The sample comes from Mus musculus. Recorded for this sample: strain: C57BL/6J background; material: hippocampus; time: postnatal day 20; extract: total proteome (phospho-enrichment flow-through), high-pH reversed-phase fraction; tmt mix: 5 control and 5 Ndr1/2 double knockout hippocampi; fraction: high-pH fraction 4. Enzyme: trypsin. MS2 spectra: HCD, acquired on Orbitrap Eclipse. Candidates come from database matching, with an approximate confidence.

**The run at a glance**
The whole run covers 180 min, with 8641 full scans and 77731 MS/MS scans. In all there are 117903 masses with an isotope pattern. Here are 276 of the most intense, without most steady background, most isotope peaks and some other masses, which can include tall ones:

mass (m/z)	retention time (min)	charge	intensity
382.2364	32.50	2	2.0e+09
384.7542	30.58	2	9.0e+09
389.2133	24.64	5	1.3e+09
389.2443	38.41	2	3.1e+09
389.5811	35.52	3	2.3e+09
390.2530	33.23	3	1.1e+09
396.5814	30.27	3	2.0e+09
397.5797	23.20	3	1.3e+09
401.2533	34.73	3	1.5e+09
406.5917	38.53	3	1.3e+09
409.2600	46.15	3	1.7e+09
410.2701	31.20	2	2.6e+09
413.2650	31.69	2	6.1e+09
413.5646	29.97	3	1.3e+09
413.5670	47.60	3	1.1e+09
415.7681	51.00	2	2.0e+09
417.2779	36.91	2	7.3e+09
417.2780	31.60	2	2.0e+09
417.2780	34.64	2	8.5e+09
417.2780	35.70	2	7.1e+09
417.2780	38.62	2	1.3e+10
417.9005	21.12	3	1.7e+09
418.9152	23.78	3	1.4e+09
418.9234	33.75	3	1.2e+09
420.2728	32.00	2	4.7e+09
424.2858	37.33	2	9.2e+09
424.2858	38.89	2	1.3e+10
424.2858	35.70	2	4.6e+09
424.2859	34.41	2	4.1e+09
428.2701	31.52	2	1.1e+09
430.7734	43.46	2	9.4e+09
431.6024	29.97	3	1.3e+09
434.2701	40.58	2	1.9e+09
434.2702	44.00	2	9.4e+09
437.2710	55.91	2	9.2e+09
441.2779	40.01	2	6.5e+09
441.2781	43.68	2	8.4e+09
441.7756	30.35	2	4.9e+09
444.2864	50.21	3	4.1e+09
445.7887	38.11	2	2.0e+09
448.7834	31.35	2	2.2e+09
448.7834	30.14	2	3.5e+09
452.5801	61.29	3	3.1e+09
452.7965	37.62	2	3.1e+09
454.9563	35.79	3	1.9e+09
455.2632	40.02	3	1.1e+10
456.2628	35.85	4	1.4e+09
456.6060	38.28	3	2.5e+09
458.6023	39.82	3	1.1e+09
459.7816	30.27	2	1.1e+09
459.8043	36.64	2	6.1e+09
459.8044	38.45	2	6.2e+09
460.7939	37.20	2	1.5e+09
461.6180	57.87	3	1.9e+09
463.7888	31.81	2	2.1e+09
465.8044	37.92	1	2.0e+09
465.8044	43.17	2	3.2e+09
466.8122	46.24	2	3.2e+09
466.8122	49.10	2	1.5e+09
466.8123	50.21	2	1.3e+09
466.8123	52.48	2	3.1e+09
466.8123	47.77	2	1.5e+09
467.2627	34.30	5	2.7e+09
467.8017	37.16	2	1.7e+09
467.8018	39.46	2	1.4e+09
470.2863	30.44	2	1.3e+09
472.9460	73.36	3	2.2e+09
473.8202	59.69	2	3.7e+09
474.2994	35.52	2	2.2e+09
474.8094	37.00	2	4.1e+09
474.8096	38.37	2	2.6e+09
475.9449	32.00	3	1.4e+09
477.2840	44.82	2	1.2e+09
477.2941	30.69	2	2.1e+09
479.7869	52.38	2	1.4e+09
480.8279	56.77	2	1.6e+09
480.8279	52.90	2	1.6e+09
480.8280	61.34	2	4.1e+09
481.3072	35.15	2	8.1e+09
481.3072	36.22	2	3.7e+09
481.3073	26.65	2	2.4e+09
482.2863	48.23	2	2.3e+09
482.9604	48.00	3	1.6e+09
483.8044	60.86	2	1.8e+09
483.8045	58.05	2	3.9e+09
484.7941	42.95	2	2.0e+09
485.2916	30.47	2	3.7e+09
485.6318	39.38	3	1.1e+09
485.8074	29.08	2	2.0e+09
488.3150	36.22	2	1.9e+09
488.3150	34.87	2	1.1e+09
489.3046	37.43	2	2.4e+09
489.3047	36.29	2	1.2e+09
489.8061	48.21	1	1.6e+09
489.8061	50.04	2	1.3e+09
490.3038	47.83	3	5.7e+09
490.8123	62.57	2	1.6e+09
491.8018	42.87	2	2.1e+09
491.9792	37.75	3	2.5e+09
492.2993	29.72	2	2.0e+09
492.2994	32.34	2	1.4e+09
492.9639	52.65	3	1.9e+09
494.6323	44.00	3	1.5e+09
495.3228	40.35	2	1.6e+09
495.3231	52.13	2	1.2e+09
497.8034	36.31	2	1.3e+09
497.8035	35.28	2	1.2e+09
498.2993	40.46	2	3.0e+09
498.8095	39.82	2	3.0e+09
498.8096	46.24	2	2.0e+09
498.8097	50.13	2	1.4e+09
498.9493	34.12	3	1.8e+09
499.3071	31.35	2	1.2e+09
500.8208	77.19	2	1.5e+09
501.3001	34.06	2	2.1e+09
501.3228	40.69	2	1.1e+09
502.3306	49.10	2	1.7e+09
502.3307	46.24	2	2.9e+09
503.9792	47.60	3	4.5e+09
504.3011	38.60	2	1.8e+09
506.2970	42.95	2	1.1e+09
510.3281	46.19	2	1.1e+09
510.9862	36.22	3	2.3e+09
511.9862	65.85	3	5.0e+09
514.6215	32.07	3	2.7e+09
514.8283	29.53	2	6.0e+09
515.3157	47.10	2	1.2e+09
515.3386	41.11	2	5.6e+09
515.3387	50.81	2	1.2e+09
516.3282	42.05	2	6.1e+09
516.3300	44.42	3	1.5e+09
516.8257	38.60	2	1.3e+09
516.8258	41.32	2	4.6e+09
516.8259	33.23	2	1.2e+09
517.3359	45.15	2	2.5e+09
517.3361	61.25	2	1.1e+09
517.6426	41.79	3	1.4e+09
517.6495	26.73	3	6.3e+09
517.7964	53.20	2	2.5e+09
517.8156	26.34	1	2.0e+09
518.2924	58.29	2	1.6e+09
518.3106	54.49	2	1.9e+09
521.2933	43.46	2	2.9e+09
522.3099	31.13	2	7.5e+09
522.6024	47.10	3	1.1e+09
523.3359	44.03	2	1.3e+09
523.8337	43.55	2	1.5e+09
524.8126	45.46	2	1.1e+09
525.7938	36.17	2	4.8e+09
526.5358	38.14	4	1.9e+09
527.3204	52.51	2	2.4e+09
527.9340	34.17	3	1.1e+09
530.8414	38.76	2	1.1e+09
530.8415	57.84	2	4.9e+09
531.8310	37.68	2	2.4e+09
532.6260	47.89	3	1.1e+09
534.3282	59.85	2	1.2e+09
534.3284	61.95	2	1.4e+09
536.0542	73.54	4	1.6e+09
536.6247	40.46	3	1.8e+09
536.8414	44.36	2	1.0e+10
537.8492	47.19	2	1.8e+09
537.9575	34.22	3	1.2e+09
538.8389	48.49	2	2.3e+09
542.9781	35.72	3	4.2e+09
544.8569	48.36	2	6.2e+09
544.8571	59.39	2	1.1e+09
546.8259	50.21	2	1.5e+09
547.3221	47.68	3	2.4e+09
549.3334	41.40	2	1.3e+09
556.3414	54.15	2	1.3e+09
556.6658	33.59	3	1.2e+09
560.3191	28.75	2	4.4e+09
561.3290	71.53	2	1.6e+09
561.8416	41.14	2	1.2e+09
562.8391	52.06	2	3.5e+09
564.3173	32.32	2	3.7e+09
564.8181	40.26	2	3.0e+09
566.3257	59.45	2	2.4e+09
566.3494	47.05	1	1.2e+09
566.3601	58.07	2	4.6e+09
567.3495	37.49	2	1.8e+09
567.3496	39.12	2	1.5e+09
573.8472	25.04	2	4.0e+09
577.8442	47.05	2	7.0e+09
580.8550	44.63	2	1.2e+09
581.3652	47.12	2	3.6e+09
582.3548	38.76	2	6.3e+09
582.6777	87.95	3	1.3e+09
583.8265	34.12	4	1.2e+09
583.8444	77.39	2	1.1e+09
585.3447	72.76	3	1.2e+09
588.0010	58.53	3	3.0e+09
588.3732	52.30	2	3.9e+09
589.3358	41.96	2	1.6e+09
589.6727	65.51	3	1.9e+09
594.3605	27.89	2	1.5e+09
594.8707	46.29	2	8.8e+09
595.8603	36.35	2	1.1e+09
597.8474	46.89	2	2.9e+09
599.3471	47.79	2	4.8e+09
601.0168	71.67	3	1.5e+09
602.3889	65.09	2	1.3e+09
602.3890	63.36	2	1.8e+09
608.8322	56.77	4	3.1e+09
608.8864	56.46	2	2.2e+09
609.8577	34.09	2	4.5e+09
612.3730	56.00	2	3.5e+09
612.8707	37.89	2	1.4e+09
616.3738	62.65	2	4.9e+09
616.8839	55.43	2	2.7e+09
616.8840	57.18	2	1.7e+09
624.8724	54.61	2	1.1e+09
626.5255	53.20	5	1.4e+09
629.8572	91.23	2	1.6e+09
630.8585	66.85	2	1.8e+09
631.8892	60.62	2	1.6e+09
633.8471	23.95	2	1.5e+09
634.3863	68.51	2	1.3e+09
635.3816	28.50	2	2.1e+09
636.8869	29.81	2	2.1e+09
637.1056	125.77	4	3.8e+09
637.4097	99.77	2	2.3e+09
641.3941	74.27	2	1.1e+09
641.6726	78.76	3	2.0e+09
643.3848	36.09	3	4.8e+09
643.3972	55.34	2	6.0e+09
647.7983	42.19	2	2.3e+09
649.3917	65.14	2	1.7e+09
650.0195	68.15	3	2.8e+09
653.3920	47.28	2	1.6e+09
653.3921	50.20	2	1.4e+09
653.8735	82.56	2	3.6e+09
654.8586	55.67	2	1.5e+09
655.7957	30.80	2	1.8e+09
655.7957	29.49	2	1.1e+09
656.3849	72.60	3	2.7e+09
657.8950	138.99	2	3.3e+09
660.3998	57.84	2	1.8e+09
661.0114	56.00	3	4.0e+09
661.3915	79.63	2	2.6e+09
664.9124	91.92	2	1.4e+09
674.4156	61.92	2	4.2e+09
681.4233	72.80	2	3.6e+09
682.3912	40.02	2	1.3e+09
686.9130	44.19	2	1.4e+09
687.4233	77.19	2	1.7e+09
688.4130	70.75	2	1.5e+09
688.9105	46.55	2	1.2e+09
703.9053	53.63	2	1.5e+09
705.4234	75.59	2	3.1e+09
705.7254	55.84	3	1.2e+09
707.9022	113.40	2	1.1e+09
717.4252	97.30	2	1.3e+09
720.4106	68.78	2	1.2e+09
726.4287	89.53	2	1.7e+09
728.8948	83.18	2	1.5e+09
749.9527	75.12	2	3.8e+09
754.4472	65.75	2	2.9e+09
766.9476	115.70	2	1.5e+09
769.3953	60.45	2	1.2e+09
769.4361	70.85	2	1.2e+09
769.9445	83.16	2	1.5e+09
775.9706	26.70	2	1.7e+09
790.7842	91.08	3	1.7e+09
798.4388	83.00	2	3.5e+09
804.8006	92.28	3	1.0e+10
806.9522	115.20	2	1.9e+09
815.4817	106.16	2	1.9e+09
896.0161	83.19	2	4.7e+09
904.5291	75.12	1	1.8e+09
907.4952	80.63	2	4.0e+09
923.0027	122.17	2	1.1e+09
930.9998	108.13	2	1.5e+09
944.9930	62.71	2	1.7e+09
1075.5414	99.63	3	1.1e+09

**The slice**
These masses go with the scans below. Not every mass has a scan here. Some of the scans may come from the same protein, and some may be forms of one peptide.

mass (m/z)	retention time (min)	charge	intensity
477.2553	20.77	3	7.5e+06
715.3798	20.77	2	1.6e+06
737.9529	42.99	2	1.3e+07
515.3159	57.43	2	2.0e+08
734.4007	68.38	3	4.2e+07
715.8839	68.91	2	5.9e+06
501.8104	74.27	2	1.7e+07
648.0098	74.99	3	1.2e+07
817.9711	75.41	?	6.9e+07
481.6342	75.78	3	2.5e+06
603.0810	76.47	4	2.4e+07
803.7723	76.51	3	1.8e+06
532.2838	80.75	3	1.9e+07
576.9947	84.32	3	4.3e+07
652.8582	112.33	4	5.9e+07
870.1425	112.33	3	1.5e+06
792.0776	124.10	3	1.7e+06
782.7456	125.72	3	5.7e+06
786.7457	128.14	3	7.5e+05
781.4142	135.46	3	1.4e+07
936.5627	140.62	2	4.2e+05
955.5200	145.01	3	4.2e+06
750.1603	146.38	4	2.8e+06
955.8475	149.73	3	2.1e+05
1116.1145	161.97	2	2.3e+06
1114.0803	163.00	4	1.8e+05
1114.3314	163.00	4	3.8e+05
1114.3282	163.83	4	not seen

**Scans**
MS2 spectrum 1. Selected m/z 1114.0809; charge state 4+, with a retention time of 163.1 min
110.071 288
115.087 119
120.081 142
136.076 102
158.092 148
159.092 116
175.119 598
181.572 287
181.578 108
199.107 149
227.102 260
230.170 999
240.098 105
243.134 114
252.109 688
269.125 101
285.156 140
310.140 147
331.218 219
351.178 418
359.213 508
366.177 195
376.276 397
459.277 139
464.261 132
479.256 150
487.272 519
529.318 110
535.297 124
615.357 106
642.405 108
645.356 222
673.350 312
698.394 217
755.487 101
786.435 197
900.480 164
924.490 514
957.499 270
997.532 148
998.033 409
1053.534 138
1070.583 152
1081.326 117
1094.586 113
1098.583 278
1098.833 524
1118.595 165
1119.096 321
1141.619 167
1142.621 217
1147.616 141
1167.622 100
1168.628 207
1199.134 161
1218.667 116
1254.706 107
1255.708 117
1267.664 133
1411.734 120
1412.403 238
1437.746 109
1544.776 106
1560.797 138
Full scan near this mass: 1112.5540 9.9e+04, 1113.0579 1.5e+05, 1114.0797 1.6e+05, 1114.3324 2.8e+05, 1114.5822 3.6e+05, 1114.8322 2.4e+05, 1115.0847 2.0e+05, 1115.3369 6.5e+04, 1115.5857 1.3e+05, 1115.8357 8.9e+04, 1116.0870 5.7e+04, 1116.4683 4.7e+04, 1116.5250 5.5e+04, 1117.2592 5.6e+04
Identified fragments: 230.17 whole tag; 175.12 y1; 487.27 b2; 924.49 y9-CH4SO; 359.21 b1; 1119.10 b17(2+) isotope; 673.35 b3; 957.50 b6; 645.36 a3; 331.22 a1; 1142.62 b8 isotope; 698.39 y7-CH4SO; 786.44 b4; 1141.62 b8; 1118.60 b17(2+); 900.48 b5; 1070.58 b7; 158.09 y1-NH3; 997.53 b15(2+); 120.08 immonium F; 285.16 int. LNG; 459.28 a2; 1053.53 y10-CH4SO; 1267.66 y12-CH4SO; 1255.71 b9 isotope; 159.09 immonium W; 1254.71 b9; 615.36 y6
Top hit: [TMT6plex]-EQWLNGLALPERLEDLEVVQQRFETLEPEM[Oxidation]NALAAR
How sure: 90%

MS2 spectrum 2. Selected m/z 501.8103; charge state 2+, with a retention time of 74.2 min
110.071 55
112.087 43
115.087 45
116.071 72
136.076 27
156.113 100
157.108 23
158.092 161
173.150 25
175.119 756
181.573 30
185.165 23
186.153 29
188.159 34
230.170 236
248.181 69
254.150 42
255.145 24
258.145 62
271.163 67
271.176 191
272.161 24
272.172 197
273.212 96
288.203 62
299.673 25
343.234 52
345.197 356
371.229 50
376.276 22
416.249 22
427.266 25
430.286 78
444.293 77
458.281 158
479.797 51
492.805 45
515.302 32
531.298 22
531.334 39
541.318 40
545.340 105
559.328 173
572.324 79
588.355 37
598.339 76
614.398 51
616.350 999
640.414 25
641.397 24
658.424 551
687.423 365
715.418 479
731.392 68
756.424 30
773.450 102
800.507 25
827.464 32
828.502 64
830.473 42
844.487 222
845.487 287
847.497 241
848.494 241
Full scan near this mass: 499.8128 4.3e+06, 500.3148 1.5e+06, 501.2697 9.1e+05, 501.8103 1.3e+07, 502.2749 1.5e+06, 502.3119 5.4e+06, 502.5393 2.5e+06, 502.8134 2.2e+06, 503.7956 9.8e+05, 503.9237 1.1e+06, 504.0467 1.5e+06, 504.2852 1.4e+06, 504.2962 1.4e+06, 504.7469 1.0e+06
Identified fragments: 616.35 b4; 175.12 y1; 658.42 y6; 715.42 b5; 687.42 a5; 345.20 b1; 230.17 whole tag; 271.18 y2-NH3; 559.33 b3; 158.09 y1-NH3; 458.28 b2; 545.34 y5; 430.29 a2; 444.29 y4; 598.34 b4-H2O; 828.50 b6; 258.15 int. TGV; 288.20 y2; 371.23 int. LTGV; 492.81 p-H2O(2+); 112.09 immonium R-NH3; 254.15 int. LTG-H2O; 541.32 b3-H2O; 531.33 a3; 588.36 a4; 640.41 y6-H2O; 427.27 y4-NH3; 800.51 a6; 272.16 int. LTG; 641.40 y6-NH3; 157.11 y1-H2O
Top hit: [TMT6plex]-DLTGVLR
How sure: 98%

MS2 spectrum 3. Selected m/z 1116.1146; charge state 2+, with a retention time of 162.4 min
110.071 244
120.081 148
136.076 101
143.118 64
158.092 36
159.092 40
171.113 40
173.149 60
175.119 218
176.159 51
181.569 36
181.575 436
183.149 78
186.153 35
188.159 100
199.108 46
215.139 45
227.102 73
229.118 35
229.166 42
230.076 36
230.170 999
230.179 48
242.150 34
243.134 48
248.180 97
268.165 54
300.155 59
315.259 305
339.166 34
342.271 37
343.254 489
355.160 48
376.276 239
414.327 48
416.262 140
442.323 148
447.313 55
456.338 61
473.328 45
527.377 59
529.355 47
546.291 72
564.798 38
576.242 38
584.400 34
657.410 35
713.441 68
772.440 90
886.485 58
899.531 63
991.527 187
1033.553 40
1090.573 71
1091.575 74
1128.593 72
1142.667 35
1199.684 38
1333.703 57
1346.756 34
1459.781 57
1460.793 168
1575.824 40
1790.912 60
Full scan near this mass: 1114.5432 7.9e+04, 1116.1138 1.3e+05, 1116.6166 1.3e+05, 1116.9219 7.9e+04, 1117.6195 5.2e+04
Identified fragments: 230.17 whole tag; 343.25 b1; 315.26 a1; 175.12 y1; 442.32 b2; 120.08 immonium F; 416.26 y4; 772.44 b5; 1091.58 b8 isotope; 1090.57 b8; 899.53 y9; 300.16 int. GLE; 886.49 b6; 1459.78 y14; 414.33 a2; 529.36 b3; 1033.55 b7; 158.09 y1-NH3; 657.41 b4; 242.15 int. AAV
Top hit: [TMT6plex]-LVSQDNFGLELAAVEAAVR
How sure: 99%

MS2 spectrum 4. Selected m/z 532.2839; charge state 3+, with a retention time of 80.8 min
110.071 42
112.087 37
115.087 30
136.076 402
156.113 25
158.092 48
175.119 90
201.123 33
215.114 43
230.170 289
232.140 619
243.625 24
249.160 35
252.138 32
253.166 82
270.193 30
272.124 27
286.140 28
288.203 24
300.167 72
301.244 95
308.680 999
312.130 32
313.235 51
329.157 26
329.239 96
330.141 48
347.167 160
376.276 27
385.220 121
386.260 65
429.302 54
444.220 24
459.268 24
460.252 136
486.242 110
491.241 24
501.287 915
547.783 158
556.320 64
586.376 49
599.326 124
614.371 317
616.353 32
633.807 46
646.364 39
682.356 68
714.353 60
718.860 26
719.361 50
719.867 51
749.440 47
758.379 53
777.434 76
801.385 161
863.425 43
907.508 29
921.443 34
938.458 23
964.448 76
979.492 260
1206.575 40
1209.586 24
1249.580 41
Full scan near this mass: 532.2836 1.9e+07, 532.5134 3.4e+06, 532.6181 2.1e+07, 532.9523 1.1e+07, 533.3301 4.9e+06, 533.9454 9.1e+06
Identified fragments: 308.68 y5(2+); 501.29 b3; 232.14 y2; 136.08 immonium Y; 614.37 b4; 230.17 whole tag; 979.49 b7; 801.39 y7-NH3; 347.17 y3; 547.78 y9(2+); 599.33 y5-NH3; 385.22 int. DLR; 486.24 y4-NH3; 329.24 b1; 301.24 a1; 175.12 y1; 777.43 b5; 964.45 y8-NH3; 300.17 y5-NH3(2+); 682.36 b10(2+); 386.26 b2; 714.35 y6-NH3; 586.38 a4; 330.14 y3-NH3; 158.09 y1-NH3; 749.44 a5; 633.81 y11(2+); 215.11 y2-NH3; 1249.58 y11-NH3; 112.09 immonium R-NH3; 616.35 y5; 252.14 y4(2+); 270.19 int. LR; 286.14 int. GDL; 329.16 y3-H2O; 243.63 y4-NH3(2+); 491.24 y8(2+); 1209.59 y10
Top hit: [TMT6plex]-VGDLYSDLRDGR
How sure: 99%

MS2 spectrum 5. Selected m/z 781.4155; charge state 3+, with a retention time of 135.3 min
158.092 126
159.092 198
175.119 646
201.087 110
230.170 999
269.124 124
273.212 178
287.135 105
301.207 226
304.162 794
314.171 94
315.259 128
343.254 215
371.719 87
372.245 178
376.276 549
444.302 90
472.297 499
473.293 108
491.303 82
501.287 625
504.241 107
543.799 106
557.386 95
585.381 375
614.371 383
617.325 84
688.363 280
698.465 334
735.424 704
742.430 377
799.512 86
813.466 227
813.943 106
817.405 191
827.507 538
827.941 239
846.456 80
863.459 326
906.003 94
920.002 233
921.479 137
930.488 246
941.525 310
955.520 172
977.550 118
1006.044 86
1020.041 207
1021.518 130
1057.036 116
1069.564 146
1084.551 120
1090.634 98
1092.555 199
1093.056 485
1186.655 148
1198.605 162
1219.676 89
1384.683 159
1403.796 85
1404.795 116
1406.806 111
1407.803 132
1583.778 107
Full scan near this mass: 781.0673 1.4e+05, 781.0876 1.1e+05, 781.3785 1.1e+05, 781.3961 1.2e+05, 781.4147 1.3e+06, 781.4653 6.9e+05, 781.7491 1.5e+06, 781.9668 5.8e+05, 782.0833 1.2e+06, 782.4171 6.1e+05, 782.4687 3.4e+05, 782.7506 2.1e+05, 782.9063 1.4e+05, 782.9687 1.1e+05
Identified fragments: 230.17 whole tag; 304.16 y2; 175.12 y1; 501.29 b3; 614.37 b4; 742.43 b5; 863.46 b13(2+); 941.53 b7; 688.36 y6; 930.49 y8; 827.94 b12(2+); 920.00 b14(2+); 813.47 b6; 301.21 b1; 1020.04 b16(2+); 159.09 immonium W; 817.41 y7; 273.21 a1; 372.25 b2; 955.52 b15(2+); 1198.61 y10-NH3; 1384.68 y11-NH3; 1069.56 y9-NH3; 921.48 y15(2+); 1021.52 y17(2+); 158.09 y1-NH3; 201.09 int. AE; 473.29 a3; 1583.78 y13-NH3; 504.24 y4; 543.80 y9(2+); 287.14 y2-NH3; 314.17 int. AEL; 617.33 y5
Top hit: [TMT6plex]-AAELQAQWERLEALAEER
How sure: 99%

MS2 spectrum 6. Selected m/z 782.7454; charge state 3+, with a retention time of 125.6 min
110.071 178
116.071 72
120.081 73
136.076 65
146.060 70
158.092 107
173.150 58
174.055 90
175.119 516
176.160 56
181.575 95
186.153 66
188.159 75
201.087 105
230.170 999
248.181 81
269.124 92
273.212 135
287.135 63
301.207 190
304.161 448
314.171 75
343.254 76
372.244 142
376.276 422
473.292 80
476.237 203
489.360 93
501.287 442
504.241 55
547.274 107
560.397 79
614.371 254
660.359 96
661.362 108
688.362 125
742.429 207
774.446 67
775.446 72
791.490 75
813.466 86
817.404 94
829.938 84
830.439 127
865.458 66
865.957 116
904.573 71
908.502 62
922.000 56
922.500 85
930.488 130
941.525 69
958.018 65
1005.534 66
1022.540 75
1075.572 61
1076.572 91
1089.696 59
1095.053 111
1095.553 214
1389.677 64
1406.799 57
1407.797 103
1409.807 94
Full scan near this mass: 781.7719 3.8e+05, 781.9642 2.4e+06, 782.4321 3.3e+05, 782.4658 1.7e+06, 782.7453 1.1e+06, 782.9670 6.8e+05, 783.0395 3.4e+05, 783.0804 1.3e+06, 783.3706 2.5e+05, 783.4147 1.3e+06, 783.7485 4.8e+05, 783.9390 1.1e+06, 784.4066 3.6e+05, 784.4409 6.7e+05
Relative to scan 5, the neutral mass is about 3.99 Da heavier. The peaks in common include scan 5's b6, b7, y1, y2, y4, y6, y7 and y8. Shifted by that mass, divided by the ion's charge: scan 5's b12(2+) to 829.94, b13(2+) to 865.46, b14(2+) to 922.00.
Identified fragments: 230.17 whole tag; 175.12 y1; 304.16 y2; 501.29 b3; 614.37 b4; 742.43 b5; 301.21 b1; 372.24 b2; 273.21 a1; 930.49 y8; 830.44 b12(2+) isotope; 688.36 y6; 865.96 b13(2+) isotope; 158.09 y1-NH3; 817.40 y7; 813.47 b6; 922.50 b14(2+) isotope; 829.94 b12(2+); 473.29 a3; 314.17 int. AEL; 941.53 b7; 865.46 b13(2+); 287.14 y2-NH3; 922.00 b14(2+); 504.24 y4
Top hit: [TMT6plex]-AAELQAQW[Trp->Kynurenin]ERLEALAEER
How sure: 85%

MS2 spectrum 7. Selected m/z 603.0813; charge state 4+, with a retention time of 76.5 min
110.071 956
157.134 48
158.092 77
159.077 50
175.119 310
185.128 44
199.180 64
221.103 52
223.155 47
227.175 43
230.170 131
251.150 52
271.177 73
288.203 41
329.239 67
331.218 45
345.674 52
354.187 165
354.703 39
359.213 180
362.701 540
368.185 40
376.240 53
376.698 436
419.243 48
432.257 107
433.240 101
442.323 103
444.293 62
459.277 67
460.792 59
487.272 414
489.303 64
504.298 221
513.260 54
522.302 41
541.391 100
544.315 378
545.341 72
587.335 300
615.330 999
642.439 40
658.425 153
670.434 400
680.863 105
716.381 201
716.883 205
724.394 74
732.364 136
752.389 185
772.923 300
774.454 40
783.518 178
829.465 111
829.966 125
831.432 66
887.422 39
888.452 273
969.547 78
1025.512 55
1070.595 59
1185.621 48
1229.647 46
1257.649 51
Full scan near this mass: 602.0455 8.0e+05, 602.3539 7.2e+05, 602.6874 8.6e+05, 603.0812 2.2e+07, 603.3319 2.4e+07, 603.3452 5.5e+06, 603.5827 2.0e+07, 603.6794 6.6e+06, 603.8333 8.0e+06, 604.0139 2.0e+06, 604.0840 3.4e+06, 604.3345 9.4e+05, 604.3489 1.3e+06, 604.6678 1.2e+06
Compared with scan 2, this peptide measures about 1406.69 Da heavier. Recurring here: scan 2's y1, y2, y4, y5 and y6.
Identified fragments: 615.33 b3; 110.07 immonium H; 376.70 b4(2+); 487.27 b2; 544.32 y10(2+); 175.12 y1; 587.34 a3; 772.92 y15(2+); 716.88 y14(2+) isotope; 716.38 y14(2+); 752.39 b4; 359.21 b1; 658.43 y6; 732.36 b12-NH3(2+); 230.17 whole tag; 829.97 y16(2+) isotope; 829.47 y16(2+); 680.86 y13(2+); 433.24 b5(2+); 969.55 y9-NH3; 158.09 y1-NH3; 724.39 a4; 271.18 y2-NH3; 545.34 y5; 459.28 a2; 199.18 int. LL-CO; 444.29 y4; 1070.60 y10-NH3; 251.15 int. HL; 159.08 int. AS; 157.13 int. LA-CO; 1185.62 y11-NH3; 223.16 int. HL-CO; 331.22 a1; 185.13 int. LA; 227.18 int. LL; 288.20 y2; 368.19 b4-NH3(2+)
Top hit: [TMT6plex]-EQQHLLASADTGRDLTGVLR
How sure: 99%

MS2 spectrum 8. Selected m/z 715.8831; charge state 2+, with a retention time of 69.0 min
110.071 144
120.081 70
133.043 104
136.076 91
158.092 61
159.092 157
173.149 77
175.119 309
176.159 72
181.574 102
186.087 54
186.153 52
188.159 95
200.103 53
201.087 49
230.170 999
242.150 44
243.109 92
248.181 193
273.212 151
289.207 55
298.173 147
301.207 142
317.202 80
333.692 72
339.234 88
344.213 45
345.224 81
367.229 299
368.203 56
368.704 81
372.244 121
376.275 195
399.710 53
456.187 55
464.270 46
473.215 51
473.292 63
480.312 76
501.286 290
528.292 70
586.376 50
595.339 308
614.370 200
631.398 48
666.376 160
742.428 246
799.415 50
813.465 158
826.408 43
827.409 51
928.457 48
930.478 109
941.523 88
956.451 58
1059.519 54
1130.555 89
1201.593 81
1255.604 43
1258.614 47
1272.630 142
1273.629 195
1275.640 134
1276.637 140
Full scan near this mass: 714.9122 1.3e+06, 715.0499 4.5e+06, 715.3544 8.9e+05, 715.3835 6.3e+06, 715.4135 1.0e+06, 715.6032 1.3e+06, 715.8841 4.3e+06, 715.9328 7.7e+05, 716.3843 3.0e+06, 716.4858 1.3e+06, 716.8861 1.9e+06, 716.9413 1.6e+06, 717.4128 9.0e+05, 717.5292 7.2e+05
Compared with scan 5, the neutral mass is about 911.47 Da lighter. Recurring here: scan 5's b1, b2, b3, b4, b5, b6, b7 and y1.
Identified fragments: 230.17 whole tag; 175.12 y1; 501.29 b3; 742.43 b5; 614.37 b4; 813.47 b6; 159.09 immonium W; 273.21 a1; 301.21 b1; 372.24 b2; 930.48 y7; 1130.56 y9; 941.52 b7; 473.29 a3; 158.09 y1-NH3; 1059.52 y8; 473.22 y3-NH3; 586.38 a4
Top hit: [TMT6plex]-AAELQAQWER
How sure: 99%

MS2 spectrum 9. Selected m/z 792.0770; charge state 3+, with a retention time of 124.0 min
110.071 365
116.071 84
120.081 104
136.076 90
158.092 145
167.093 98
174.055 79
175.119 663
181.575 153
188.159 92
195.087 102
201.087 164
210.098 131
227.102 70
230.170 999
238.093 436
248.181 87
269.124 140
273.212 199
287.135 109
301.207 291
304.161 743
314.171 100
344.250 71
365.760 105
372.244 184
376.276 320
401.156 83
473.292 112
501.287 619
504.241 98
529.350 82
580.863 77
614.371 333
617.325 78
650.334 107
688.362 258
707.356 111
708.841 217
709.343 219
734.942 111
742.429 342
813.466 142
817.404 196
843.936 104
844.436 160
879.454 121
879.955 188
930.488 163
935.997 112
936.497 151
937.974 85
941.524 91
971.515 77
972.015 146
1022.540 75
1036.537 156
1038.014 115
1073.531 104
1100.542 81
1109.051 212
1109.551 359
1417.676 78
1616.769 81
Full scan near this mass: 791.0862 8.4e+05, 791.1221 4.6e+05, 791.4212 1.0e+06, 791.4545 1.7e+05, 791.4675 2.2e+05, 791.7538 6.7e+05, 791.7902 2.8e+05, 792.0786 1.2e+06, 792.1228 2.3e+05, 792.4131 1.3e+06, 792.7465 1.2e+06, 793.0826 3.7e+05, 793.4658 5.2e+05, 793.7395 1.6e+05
Against scan 5, this peptide measures about 31.98 Da heavier. Recurring here: scan 5's b7, y1, y2, y4, y5, y6, y7 and y8. Shifted by that mass, divided by the ion's charge: scan 5's b12(2+) to 843.94, b13(2+) to 879.45, b14(2+) to 936.00, b15(2+) to 971.52.
Identified fragments: 230.17 whole tag; 304.16 y2; 175.12 y1; 501.29 b3; 742.43 b5; 614.37 b4; 301.21 b1; 688.36 y6; 709.34 y11-NH3(2+) isotope; 708.84 y11-NH3(2+); 273.21 a1; 817.40 y7; 879.96 b13(2+) isotope; 372.24 b2; 201.09 int. AE; 930.49 y8; 844.44 b12(2+) isotope; 936.50 b14(2+) isotope; 972.02 b15(2+) isotope; 158.09 y1-NH3; 813.47 b6; 879.45 b13(2+); 936.00 b14(2+); 473.29 a3; 287.14 y2-NH3; 843.94 b12(2+); 314.17 int. AEL; 504.24 y4; 941.52 b7; 617.33 y5; 971.52 b15(2+); 344.25 a2
Top hit: [TMT6plex]-AAELQAQW[Dioxidation]ERLEALAEER
How sure: 85%

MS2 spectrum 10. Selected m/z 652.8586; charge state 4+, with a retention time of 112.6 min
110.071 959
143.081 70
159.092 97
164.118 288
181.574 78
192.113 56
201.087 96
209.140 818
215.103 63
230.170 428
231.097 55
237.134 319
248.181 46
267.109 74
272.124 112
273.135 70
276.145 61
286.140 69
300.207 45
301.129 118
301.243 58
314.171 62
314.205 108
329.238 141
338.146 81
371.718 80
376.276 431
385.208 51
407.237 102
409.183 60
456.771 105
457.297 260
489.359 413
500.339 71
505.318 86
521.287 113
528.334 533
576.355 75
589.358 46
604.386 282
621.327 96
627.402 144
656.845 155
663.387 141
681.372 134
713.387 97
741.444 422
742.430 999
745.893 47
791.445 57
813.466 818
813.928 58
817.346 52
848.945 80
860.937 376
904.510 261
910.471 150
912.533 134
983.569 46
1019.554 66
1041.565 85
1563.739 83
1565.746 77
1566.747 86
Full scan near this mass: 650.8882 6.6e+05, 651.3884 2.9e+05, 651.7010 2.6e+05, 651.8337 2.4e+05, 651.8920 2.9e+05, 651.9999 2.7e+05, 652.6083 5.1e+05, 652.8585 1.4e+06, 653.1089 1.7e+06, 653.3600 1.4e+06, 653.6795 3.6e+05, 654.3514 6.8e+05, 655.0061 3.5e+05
Identified fragments: 742.43 b5; 110.07 immonium H; 813.47 b6; 528.33 b3; 376.28 y1; 230.17 whole tag; 741.44 y4; 489.36 y2; 604.39 y3; 904.51 y5; 457.30 b2; 656.85 y9(2+); 627.40 b4; 329.24 b1; 912.53 b7; 301.13 int. HY; 521.29 y6(2+); 272.12 int. AAE; 713.39 y10(2+); 201.09 int. AE; 621.33 y8(2+); 1041.57 y6; 338.15 int. AEH; 848.95 y13(2+); 267.11 int. EH; 500.34 a3; 143.08 int. AA; 273.14 int. HY-CO; 286.14 int. AVD; 215.10 int. VD; 314.17 int. AEL; 409.18 int. AAEH; 301.24 a1; 385.21 int. VDAV; 983.57 b8
Top hit: [TMT6plex]-VQAVDAVAAELAAEHYHDIK[TMT6plex]
How sure: 99%

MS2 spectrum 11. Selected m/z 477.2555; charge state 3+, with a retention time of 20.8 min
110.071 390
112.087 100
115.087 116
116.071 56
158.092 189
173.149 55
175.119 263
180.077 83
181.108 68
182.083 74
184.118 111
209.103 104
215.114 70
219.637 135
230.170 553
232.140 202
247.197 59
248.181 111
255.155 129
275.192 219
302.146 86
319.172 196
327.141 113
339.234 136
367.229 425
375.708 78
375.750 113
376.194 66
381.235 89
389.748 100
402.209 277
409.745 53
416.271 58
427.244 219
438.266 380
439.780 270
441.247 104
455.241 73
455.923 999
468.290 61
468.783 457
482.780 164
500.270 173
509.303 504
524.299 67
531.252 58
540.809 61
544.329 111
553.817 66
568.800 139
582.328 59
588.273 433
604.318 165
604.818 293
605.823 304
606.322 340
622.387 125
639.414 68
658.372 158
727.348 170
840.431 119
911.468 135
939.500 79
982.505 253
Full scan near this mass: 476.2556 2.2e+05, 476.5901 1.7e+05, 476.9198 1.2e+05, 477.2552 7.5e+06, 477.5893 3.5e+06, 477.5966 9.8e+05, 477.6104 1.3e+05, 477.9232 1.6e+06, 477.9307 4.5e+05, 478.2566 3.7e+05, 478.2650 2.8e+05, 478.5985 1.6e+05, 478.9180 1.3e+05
Identified fragments: 455.92 p-CH4SO(3+); 230.17 whole tag; 509.30 b3; 588.27 y6-CH4SO; 367.23 b1; 110.07 immonium H; 438.27 b2; 402.21 y4-CH4SO; 175.12 y1; 232.14 y2; 319.17 y3; 158.09 y1-NH3; 482.78 b7(2+); 339.23 a1; 219.64 b2(2+); 255.16 b3(2+); 622.39 b4; 184.12 b1(2+); 112.09 immonium R-NH3; 389.75 b5(2+); 381.24 b5-NH3(2+); 302.15 y3-NH3; 215.11 y2-NH3; 531.25 y5-CH4SO; 409.75 b6-NH3(2+)
Top hit: [TMT6plex]-HAALRGEM[Oxidation]SGR
How sure: 99%

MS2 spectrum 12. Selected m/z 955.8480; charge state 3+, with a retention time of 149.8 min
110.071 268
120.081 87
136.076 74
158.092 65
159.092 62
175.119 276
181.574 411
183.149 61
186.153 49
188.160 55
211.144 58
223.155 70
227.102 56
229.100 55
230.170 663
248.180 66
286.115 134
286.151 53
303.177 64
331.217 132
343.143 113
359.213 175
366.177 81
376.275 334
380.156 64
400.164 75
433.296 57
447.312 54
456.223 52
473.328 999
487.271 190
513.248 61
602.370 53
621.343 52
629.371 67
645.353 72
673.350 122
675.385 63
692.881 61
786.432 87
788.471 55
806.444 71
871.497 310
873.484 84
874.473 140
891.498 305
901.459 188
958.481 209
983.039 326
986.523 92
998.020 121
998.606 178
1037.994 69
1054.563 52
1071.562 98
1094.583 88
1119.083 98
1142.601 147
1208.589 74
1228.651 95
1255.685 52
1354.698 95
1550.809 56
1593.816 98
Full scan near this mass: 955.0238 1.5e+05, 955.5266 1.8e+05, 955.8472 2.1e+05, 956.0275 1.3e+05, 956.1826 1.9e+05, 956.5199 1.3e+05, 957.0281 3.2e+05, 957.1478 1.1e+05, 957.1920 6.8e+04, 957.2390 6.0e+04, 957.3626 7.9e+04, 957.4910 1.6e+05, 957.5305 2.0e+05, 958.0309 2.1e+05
Against scan 1, the neutral mass is about 1587.77 Da lighter. The peaks in common include that scan's b1, b2, b3, b4 and y1.
Identified fragments: 230.17 whole tag; 983.04 y17(2+); 871.50 y7; 175.12 y1; 958.48 b6; 487.27 b2; 901.46 b5; 359.21 b1; 1142.60 b8; 331.22 a1; 673.35 b3; 998.02 b15(2+); 1119.08 b17(2+); 1071.56 b7; 1593.82 y13-NH3; 1228.65 y10; 986.52 y8; 786.43 b4; 645.35 a3; 629.37 y5; 158.09 y1-NH3; 303.18 y2; 159.09 immonium W; 692.88 y11(2+); 286.15 y2-NH3; 1054.56 b16(2+); 1255.69 b9
Top hit: [TMT6plex]-EQWLN[Deamidated]GLALPERLEDLEVVQQR
How sure: 99%

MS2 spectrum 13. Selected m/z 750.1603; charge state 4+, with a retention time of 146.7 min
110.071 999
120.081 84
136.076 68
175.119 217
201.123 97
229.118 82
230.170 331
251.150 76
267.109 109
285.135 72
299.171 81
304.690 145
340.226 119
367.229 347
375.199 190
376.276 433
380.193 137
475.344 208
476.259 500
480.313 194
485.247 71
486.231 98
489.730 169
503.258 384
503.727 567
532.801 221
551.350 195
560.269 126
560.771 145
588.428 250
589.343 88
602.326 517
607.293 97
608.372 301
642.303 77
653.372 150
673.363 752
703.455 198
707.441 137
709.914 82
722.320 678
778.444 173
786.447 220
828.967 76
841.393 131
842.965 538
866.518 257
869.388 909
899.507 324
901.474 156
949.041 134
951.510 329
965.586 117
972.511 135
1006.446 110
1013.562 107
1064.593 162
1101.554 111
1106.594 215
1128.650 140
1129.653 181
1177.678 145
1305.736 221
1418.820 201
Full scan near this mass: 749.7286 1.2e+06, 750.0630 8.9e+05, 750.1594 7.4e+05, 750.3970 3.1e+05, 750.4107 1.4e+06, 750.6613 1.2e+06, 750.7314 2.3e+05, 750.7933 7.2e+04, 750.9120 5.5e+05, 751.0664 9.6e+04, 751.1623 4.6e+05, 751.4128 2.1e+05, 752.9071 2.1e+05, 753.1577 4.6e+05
Identified fragments: 110.07 immonium H; 673.36 y6; 842.97 b13(2+); 602.33 y5; 476.26 b7(2+); 503.26 y4; 367.23 b1; 230.17 whole tag; 951.51 b7; 899.51 b14(2+); 608.37 b4; 532.80 b8(2+); 1305.74 b10; 786.45 y7; 175.12 y1; 1106.59 b18(2+); 1418.82 b11; 551.35 b3; 480.31 b2; 375.20 y3; 778.44 b12(2+); 1064.59 b8; 901.47 y8; 653.37 b10(2+); 304.69 b4(2+); 1177.68 b9; 707.44 b5; 380.19 int. LHE; 972.51 y9; 949.04 b15(2+); 1101.55 y10; 267.11 int. HE; 1013.56 b16(2+); 486.23 y4-NH3; 201.12 int. VE-CO; 589.34 b9(2+); 229.12 int. VE; 709.91 b11(2+); 299.17 int. AVQ; 251.15 int. LH; 485.25 y4-H2O
Top hit: [TMT6plex]-HLAGVEDLLQLHELVEADIAVQAER
How sure: 99%
Likely co-fragmented peptide: [TMT6plex]-FDDDFHIYVYDLVK[TMT6plex] (3+), giving 376.28 y1; 475.34 y2; 588.43 y3; 607.29 b3; 703.46 y4; 722.32 b4; 866.52 y5; 869.39 b5; 965.59 y6; 1006.45 b6; 1128.65 y7

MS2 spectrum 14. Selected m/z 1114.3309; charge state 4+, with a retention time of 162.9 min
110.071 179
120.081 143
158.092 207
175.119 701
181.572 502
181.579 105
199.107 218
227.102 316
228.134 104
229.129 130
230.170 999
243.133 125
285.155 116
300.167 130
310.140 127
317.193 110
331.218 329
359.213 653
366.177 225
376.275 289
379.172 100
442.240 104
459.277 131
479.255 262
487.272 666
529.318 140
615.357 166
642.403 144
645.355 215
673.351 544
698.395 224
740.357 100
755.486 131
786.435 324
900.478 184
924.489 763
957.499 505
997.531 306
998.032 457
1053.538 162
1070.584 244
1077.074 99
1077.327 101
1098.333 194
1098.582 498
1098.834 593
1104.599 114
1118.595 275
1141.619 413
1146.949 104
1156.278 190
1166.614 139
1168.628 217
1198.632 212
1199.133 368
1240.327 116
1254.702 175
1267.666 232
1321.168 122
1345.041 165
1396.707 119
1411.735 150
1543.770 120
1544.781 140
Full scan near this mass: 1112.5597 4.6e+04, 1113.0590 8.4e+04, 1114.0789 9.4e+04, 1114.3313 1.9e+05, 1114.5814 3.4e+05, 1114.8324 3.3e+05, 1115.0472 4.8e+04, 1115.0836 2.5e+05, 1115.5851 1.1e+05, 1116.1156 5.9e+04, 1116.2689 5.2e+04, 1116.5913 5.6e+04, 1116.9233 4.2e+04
Identified fragments: 230.17 whole tag; 924.49 y9-CH4SO; 175.12 y1; 487.27 b2; 359.21 b1; 673.35 b3; 957.50 b6; 998.03 b15(2+) isotope; 1141.62 b8; 331.22 a1; 786.44 b4; 227.10 int. PE; 997.53 b15(2+); 1118.60 b17(2+); 1070.58 b7; 1267.67 y12-CH4SO; 698.40 y7-CH4SO; 199.11 int. PE-CO; 645.36 a3; 158.09 y1-NH3; 900.48 b5; 1254.70 b9; 615.36 y6; 1053.54 y10-CH4SO; 120.08 immonium F; 1544.78 y14-CH4SO isotope; 1166.61 y11-CH4SO; 459.28 a2; 229.13 y2-NH3; 300.17 y3-NH3; 243.13 int. LE; 1543.77 y14-CH4SO; 1396.71 y13-CH4SO; 285.16 int. LNG; 317.19 y3; 228.13 int. LN; 740.36 int. PERLED
Top hit: [TMT6plex]-EQWLNGLALPERLEDLEVVQQRFETLEPEM[Oxidation]NALAAR with an M+1 precursor
How sure: 85%

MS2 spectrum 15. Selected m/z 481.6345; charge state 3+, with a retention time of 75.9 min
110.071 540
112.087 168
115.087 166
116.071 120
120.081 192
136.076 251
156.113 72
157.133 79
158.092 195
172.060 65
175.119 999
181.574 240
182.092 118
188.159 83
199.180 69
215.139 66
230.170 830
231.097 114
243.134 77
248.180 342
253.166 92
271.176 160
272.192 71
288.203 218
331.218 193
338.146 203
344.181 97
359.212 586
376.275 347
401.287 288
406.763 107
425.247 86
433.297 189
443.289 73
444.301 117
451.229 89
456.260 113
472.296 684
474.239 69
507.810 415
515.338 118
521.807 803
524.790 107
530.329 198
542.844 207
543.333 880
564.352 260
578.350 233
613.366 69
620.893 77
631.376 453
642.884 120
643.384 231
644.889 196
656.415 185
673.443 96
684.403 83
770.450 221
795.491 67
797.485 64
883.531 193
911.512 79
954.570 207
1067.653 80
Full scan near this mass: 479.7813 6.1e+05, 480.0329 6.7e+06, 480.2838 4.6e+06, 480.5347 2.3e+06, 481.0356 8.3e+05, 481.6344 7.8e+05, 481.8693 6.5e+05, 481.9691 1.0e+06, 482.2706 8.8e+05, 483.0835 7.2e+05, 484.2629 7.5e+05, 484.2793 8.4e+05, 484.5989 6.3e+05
Identified fragments: 175.12 y1; 543.33 b3; 230.17 whole tag; 521.81 b7(2+); 472.30 b2; 359.21 b1; 631.38 y5; 401.29 y3; 578.35 b8(2+); 770.45 y6-NH3; 288.20 y2; 954.57 y8-NH3; 542.84 y9(2+); 530.33 y4; 158.09 y1-NH3; 331.22 a1; 883.53 y7-NH3; 656.42 b4; 112.09 immonium R-NH3; 271.18 y2-NH3; 515.34 a3; 444.30 a2; 231.10 int. TE; 406.76 b5(2+); 344.18 int. TEL; 1067.65 y9-NH3; 243.13 int. EL; 613.37 y5-H2O; 795.49 b5-NH3; 215.14 int. EL-CO
Top hit: [TMT6plex]-ELALRTELIR
How sure: 99%

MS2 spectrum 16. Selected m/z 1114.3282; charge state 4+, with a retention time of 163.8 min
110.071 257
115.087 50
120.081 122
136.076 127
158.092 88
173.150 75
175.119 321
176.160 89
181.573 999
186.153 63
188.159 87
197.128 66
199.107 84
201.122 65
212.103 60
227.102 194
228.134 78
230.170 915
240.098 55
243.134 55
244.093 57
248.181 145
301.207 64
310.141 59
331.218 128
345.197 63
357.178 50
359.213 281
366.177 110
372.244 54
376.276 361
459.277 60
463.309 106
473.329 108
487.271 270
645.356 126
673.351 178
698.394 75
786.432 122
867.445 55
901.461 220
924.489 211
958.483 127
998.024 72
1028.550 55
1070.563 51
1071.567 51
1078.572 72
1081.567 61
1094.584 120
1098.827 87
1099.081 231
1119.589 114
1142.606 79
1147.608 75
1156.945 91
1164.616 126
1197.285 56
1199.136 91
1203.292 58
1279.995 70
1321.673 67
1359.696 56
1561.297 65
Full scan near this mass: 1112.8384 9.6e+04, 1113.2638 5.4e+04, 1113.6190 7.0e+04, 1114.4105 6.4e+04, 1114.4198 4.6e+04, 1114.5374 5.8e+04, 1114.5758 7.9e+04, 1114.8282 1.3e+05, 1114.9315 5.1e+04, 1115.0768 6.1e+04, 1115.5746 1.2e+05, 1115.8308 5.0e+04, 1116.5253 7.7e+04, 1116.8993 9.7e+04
Against scan 1, the neutral mass is about 0.99 Da heavier. Shared peaks include scan 1's b1, b2, b3, b4 and y1. Moved by the same mass, divided by the ion's charge: scan 1's b5 to 901.46, b6 to 958.48, b7 to 1071.57, b8 to 1142.61, b15(2+) to 998.02.
Identified fragments: 230.17 whole tag; 175.12 y1; 359.21 b1; 487.27 b2; 901.46 b5; 924.49 y9-CH4SO; 673.35 b3; 331.22 a1; 958.48 b6; 645.36 a3; 120.08 immonium F; 786.43 b4; 158.09 y1-NH3; 1142.61 b8; 698.39 y7-CH4SO; 998.02 b15(2+); 459.28 a2; 1071.57 b7; 357.18 int. N[Deamidated]GLA
Top hit: [TMT6plex]-EQWLN[Deamidated]GLALPERLEDLEVVQQRFETLEPEM[Oxidation]NALAAR
How sure: 85%

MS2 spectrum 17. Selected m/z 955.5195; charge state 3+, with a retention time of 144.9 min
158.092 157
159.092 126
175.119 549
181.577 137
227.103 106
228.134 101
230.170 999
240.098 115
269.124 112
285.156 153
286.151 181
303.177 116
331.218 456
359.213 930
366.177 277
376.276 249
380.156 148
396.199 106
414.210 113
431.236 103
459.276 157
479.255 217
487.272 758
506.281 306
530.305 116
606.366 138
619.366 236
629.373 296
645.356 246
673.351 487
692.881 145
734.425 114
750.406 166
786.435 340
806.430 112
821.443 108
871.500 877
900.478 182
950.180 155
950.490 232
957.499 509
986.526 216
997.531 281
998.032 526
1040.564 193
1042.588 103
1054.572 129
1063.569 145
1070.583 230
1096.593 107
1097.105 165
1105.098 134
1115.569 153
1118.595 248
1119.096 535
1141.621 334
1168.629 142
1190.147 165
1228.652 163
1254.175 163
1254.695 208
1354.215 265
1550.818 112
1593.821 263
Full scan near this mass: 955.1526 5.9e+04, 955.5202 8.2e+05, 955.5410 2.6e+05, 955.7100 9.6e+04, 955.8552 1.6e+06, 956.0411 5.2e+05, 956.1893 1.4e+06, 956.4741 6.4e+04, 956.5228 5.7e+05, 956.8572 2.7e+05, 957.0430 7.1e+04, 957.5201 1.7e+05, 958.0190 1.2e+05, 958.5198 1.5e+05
Compared with scan 12, this peptide measures about 0.99 Da lighter. Shared peaks include that scan's b4, y1, y2, y5, y7, y8, y10 and y11(2+). Moved by the same mass: scan 12's b5 to 900.48, b6 to 957.50, b7 to 1070.58, b8 to 1141.62, b9 to 1254.70.
Identified fragments: 230.17 whole tag; 359.21 b1; 871.50 y7; 487.27 b2; 175.12 y1; 1119.10 b17(2+) isotope; 998.03 b15(2+) isotope; 957.50 b6; 673.35 b3; 331.22 a1; 786.44 b4; 1141.62 b8; 629.37 y5; 997.53 b15(2+); 1593.82 y13-NH3; 1118.60 b17(2+); 645.36 a3; 1070.58 b7; 986.53 y8; 1254.70 b9; 900.48 b5; 286.15 y2-NH3; 1228.65 y10; 158.09 y1-NH3; 459.28 a2; 285.16 int. LNG; 1115.57 y9; 692.88 y11(2+); 159.09 immonium W; 303.18 y2; 530.31 y4; 414.21 y3-NH3; 227.10 int. PE; 431.24 y3; 1042.59 a7; 228.13 int. LN
Top hit: [TMT6plex]-EQWLNGLALPERLEDLEVVQQR
How sure: 99%
Likely co-fragmented peptide: [TMT6plex]-EFIMAELLQTEK[TMT6plex] (2+), giving 376.28 y1; 506.28 b2; 606.37 y3; 619.37 b3; 734.43 y4; 750.41 b4; 821.44 b5; 950.49 b6; 1063.57 b7

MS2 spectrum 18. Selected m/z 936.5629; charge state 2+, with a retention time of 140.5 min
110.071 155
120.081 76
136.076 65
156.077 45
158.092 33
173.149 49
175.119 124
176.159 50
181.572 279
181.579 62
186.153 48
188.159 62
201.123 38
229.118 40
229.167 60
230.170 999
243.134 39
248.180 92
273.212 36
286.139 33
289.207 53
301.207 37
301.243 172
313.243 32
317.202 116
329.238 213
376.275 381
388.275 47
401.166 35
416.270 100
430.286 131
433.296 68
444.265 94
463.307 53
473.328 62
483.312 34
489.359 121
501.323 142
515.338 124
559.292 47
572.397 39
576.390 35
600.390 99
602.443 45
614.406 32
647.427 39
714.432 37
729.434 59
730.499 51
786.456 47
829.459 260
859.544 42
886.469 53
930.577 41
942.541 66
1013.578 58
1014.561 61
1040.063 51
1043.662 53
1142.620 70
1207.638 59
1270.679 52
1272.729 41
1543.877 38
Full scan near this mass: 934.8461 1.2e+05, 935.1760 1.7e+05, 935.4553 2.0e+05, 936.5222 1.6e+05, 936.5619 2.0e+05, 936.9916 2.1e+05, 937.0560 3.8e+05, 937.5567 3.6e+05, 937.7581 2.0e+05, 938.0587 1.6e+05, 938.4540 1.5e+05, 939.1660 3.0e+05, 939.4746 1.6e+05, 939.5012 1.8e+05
Identified fragments: 230.17 whole tag; 376.28 y1; 829.46 b6; 329.24 b1; 301.24 a1; 501.32 b3; 430.29 b2; 489.36 y2; 600.39 b4; 1142.62 b9; 942.54 b7; 473.33 a3; 1013.58 b8; 1043.66 y7; 1270.68 b10; 730.50 y4; 602.44 y3; 859.54 y5; 930.58 y6; 1272.73 y9; 572.40 a4; 1543.88 y12; 714.43 b5; 483.31 b3-H2O
Top hit: [TMT6plex]-VTAVNDIAEQLLK[TMT6plex]
How sure: 99%

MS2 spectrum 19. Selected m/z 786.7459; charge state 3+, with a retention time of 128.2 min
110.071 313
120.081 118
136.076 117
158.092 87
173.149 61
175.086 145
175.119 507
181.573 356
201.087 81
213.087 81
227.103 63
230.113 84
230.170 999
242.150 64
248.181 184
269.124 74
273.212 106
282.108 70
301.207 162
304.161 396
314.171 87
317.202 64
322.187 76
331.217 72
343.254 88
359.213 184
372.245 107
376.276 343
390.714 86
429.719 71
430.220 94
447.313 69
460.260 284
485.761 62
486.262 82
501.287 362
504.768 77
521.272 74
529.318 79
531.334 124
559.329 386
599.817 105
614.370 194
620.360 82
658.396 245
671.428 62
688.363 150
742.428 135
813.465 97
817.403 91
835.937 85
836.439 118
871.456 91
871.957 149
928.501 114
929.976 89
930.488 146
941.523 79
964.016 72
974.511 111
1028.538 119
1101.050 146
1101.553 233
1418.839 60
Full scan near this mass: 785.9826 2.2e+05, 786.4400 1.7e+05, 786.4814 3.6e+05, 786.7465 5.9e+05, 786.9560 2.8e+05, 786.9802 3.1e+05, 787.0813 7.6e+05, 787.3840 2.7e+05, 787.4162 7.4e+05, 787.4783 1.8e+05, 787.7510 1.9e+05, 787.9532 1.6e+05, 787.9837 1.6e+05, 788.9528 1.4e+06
Relative to scan 5, the neutral mass is about 15.99 Da heavier. Shared peaks include scan 5's b5, b6, b7, y1, y2, y6, y7 and y8. Shifted by that mass, divided by the ion's charge: scan 5's b12(2+) to 835.94, b13(2+) to 871.46.
Identified fragments: 230.17 whole tag; 175.12 y1; 304.16 y2; 501.29 b3; 614.37 b4; 301.21 b1; 688.36 y6; 871.96 b13(2+) isotope; 930.49 y8; 742.43 b5; 836.44 b12(2+) isotope; 372.25 b2; 273.21 a1; 813.47 b6; 817.40 y7; 871.46 b13(2+); 314.17 int. AEL; 158.09 y1-NH3; 835.94 b12(2+); 941.52 b7
Top hit: [TMT6plex]-AAELQAQW[Oxidation]ERLEALAEER
How sure: 70%

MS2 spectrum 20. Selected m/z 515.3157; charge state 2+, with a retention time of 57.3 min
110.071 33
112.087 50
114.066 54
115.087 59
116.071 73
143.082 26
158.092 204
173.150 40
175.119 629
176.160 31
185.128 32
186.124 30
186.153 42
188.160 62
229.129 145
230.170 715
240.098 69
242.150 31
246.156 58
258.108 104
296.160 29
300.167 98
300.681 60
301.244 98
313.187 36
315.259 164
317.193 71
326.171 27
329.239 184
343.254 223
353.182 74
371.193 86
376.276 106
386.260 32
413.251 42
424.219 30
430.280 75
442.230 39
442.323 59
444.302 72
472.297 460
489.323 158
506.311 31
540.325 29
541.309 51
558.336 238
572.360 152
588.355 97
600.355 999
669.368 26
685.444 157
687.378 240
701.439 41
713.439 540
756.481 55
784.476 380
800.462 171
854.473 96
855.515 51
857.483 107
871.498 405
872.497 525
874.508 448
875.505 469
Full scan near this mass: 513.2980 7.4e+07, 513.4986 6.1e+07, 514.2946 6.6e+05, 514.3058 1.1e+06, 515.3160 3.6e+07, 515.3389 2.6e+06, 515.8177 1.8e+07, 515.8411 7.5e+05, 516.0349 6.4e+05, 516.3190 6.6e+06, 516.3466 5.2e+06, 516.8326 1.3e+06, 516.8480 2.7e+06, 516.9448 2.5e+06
Identified fragments: 600.36 b3; 230.17 whole tag; 175.12 y1; 713.44 b4; 472.30 b2; 784.48 b5; 687.38 y6; 558.34 y5; 343.25 b1; 158.09 y1-NH3; 315.26 a1; 685.44 a4; 572.36 a3; 229.13 y2-NH3; 258.11 int. EQ; 300.17 y3-NH3; 371.19 int. EQL; 430.28 y4; 353.18 int. EQL-H2O; 444.30 a2; 317.19 y3; 240.10 int. EQ-H2O; 115.09 int. AA-CO; 246.16 y2; 756.48 a5; 541.31 y5-NH3; 855.52 b6; 112.09 immonium R-NH3; 413.25 y4-NH3; 442.23 int. EQLA; 313.19 int. QLA; 185.13 int. LA; 242.15 int. QL; 506.31 p-H2O(2+); 143.08 int. AA; 669.37 y6-H2O
Top hit: [TMT6plex]-LEQLAAR
How sure: 99%

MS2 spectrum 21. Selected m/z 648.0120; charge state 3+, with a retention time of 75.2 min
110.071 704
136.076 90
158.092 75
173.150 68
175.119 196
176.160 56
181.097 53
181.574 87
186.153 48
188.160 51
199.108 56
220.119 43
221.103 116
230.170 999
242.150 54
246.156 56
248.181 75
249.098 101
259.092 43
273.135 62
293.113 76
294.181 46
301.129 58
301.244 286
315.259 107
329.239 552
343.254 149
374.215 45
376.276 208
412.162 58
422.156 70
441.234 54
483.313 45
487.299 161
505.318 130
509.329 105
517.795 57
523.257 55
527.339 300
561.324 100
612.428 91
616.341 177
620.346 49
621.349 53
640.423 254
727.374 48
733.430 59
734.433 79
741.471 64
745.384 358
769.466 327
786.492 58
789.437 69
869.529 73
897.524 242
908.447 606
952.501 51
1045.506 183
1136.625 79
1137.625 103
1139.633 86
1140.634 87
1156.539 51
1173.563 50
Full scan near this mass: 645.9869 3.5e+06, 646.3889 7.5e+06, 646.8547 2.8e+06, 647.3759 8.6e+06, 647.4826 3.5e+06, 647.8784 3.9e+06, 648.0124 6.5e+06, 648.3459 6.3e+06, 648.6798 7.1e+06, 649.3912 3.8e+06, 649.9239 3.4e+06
Identified fragments: 230.17 whole tag; 110.07 immonium H; 908.45 y7; 329.24 b1; 745.38 y6; 769.47 b5; 527.34 b3; 301.24 a1; 640.42 b4; 897.52 b6; 175.12 y1; 1045.51 y8; 616.34 y5; 487.30 y4; 509.33 b3-H2O; 612.43 a4; 136.08 immonium Y; 293.11 int. YE; 158.09 y1-NH3; 869.53 a6; 422.16 int. YEE; 741.47 a5; 273.14 int. HY-CO; 301.13 int. HY; 517.80 b7(2+); 199.11 int. PT; 246.16 y2; 523.26 y8(2+); 441.23 int. PTLE; 242.15 int. LQ; 181.10 int. PT-H2O; 1156.54 y9-NH3; 1173.56 y9; 727.37 y6-H2O; 374.22 y3; 259.09 int. EE
Top hit: [TMT6plex]-VPTLEQHYEELQAR
How sure: 99%

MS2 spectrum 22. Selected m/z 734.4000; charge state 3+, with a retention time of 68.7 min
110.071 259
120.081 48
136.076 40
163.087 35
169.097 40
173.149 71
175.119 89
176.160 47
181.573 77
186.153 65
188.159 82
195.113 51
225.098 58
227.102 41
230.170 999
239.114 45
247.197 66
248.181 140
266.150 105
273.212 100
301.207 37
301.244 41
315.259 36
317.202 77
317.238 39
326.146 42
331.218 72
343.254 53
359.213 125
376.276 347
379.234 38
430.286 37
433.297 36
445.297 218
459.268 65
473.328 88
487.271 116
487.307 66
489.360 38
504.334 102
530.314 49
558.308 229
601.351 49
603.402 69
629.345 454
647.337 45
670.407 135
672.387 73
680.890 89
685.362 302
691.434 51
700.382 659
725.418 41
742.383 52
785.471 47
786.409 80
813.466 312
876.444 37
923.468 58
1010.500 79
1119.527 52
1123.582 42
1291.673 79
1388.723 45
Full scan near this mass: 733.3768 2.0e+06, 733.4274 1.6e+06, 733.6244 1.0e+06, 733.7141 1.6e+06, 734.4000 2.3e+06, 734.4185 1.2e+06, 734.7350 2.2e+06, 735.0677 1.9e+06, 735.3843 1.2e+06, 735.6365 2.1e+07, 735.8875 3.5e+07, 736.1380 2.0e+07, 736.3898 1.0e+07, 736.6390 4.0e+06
Identified fragments: 230.17 whole tag; 700.38 b5; 629.35 b4; 813.47 b6; 685.36 y6; 110.07 immonium H; 558.31 b3; 359.21 b1; 487.27 b2; 266.15 int. PPA; 175.12 y1; 786.41 y7; 1010.50 y9; 1291.67 y12; 672.39 a5; 331.22 a1; 459.27 y4; 923.47 y8; 225.10 int. SH; 195.11 int. PP; 601.35 a4; 530.31 a3; 785.47 a6; 1388.72 y13; 239.11 int. HT; 326.15 int. SHT; 1123.58 y10; 227.10 int. PE; 169.10 int. PA; 379.23 int. ALPP
Top hit: [TMT6plex]-EQAAALPPALSHTPEVQGR
How sure: 99%

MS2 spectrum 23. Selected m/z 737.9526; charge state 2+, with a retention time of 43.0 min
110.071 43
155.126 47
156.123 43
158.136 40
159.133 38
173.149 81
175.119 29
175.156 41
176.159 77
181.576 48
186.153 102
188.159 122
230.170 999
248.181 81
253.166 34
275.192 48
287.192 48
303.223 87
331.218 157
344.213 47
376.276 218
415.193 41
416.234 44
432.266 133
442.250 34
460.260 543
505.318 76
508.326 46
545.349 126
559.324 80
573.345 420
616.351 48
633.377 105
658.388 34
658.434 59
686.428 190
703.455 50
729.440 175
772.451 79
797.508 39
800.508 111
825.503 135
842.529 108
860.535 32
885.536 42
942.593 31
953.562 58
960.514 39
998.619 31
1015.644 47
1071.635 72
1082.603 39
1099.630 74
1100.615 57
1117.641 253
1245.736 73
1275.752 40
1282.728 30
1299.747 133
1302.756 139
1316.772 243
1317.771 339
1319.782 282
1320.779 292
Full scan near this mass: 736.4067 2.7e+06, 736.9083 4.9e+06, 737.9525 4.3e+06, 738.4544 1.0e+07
Identified fragments: 230.17 whole tag; 460.26 b2; 573.35 b3; 376.28 y1; 686.43 b4; 729.44 p-NH3(2+); 331.22 b1; 825.50 b5-NH3; 432.27 a2; 545.35 a3; 842.53 b5; 633.38 y3; 303.22 a1; 772.45 y4-NH3; 505.32 y2; 1099.63 b7; 1071.64 a7; 658.43 a4; 953.56 b6-NH3; 616.35 y3-NH3; 1015.64 y6; 508.33 y6(2+); 885.54 y5-NH3; 1082.60 b7-NH3; 442.25 b2-H2O; 998.62 y6-NH3
Top hit: [TMT6plex]-TELIRQEK[TMT6plex]
How sure: 99%

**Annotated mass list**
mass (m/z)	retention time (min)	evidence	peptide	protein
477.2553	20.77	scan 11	[TMT6plex]-HAALRGEM[Oxidation]SGR	Sptbn2
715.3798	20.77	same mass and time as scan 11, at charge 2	[TMT6plex]-HAALRGEM[Oxidation]SGR	Sptbn2
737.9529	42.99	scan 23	[TMT6plex]-TELIRQEK[TMT6plex]	Sptbn2
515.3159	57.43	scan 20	[TMT6plex]-LEQLAAR	Sptbn2
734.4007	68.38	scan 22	[TMT6plex]-EQAAALPPALSHTPEVQGR	Sptbn2
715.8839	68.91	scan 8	[TMT6plex]-AAELQAQWER	Sptbn2
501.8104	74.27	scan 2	[TMT6plex]-DLTGVLR	Sptbn2
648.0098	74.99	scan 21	[TMT6plex]-VPTLEQHYEELQAR	Sptbn2
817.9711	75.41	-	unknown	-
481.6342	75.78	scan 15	[TMT6plex]-ELALRTELIR	Sptbn2
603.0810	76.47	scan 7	[TMT6plex]-EQQHLLASADTGRDLTGVLR	Sptbn2
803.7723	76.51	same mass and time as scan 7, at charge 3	[TMT6plex]-EQQHLLASADTGRDLTGVLR	Sptbn2
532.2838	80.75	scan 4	[TMT6plex]-VGDLYSDLRDGR	Sptbn2
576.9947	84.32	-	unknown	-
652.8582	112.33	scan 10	[TMT6plex]-VQAVDAVAAELAAEHYHDIK[TMT6plex]	Sptbn2
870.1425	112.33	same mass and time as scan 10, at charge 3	[TMT6plex]-VQAVDAVAAELAAEHYHDIK[TMT6plex]	Sptbn2
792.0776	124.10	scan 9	[TMT6plex]-AAELQAQW[Dioxidation]ERLEALAEER	Sptbn2
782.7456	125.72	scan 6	[TMT6plex]-AAELQAQW[Trp->Kynurenin]ERLEALAEER	Sptbn2
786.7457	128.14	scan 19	[TMT6plex]-AAELQAQW[Oxidation]ERLEALAEER (uncertain)	Sptbn2, if the peptide is right
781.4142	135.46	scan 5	[TMT6plex]-AAELQAQWERLEALAEER	Sptbn2
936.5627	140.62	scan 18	[TMT6plex]-VTAVNDIAEQLLK[TMT6plex]	Sptbn2
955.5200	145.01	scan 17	[TMT6plex]-EQWLNGLALPERLEDLEVVQQR	Sptbn2
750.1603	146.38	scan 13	[TMT6plex]-HLAGVEDLLQLHELVEADIAVQAER	Sptbn2
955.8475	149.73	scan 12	[TMT6plex]-EQWLN[Deamidated]GLALPERLEDLEVVQQR	Sptbn2
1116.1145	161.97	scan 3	[TMT6plex]-LVSQDNFGLELAAVEAAVR	Sptbn2
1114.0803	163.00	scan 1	[TMT6plex]-EQWLNGLALPERLEDLEVVQQRFETLEPEM[Oxidation]NALAAR	Sptbn2
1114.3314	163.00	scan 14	[TMT6plex]-EQWLNGLALPERLEDLEVVQQRFETLEPEM[Oxidation]NALAAR with an M+1 precursor	Sptbn2
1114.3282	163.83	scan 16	[TMT6plex]-EQWLN[Deamidated]GLALPERLEDLEVVQQRFETLEPEM[Oxidation]NALAAR	Sptbn2

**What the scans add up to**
- Scans 1, 2, 3, 4, 5, 6, 7, 8, 9, 10, 11, 12, 13, 14, 15, 16, 17, 18, 20, 21, 22 and 23: 17 peptides of Spectrin beta chain (Sptbn2, Q68FG2). These scans cover residues 78-89, 410-429, 447-465, 481-500, 562-586, 659-678, 683-693, 722-739, 808-840 and 872-920 of its 2388 residues. Scan 19 may belong here too.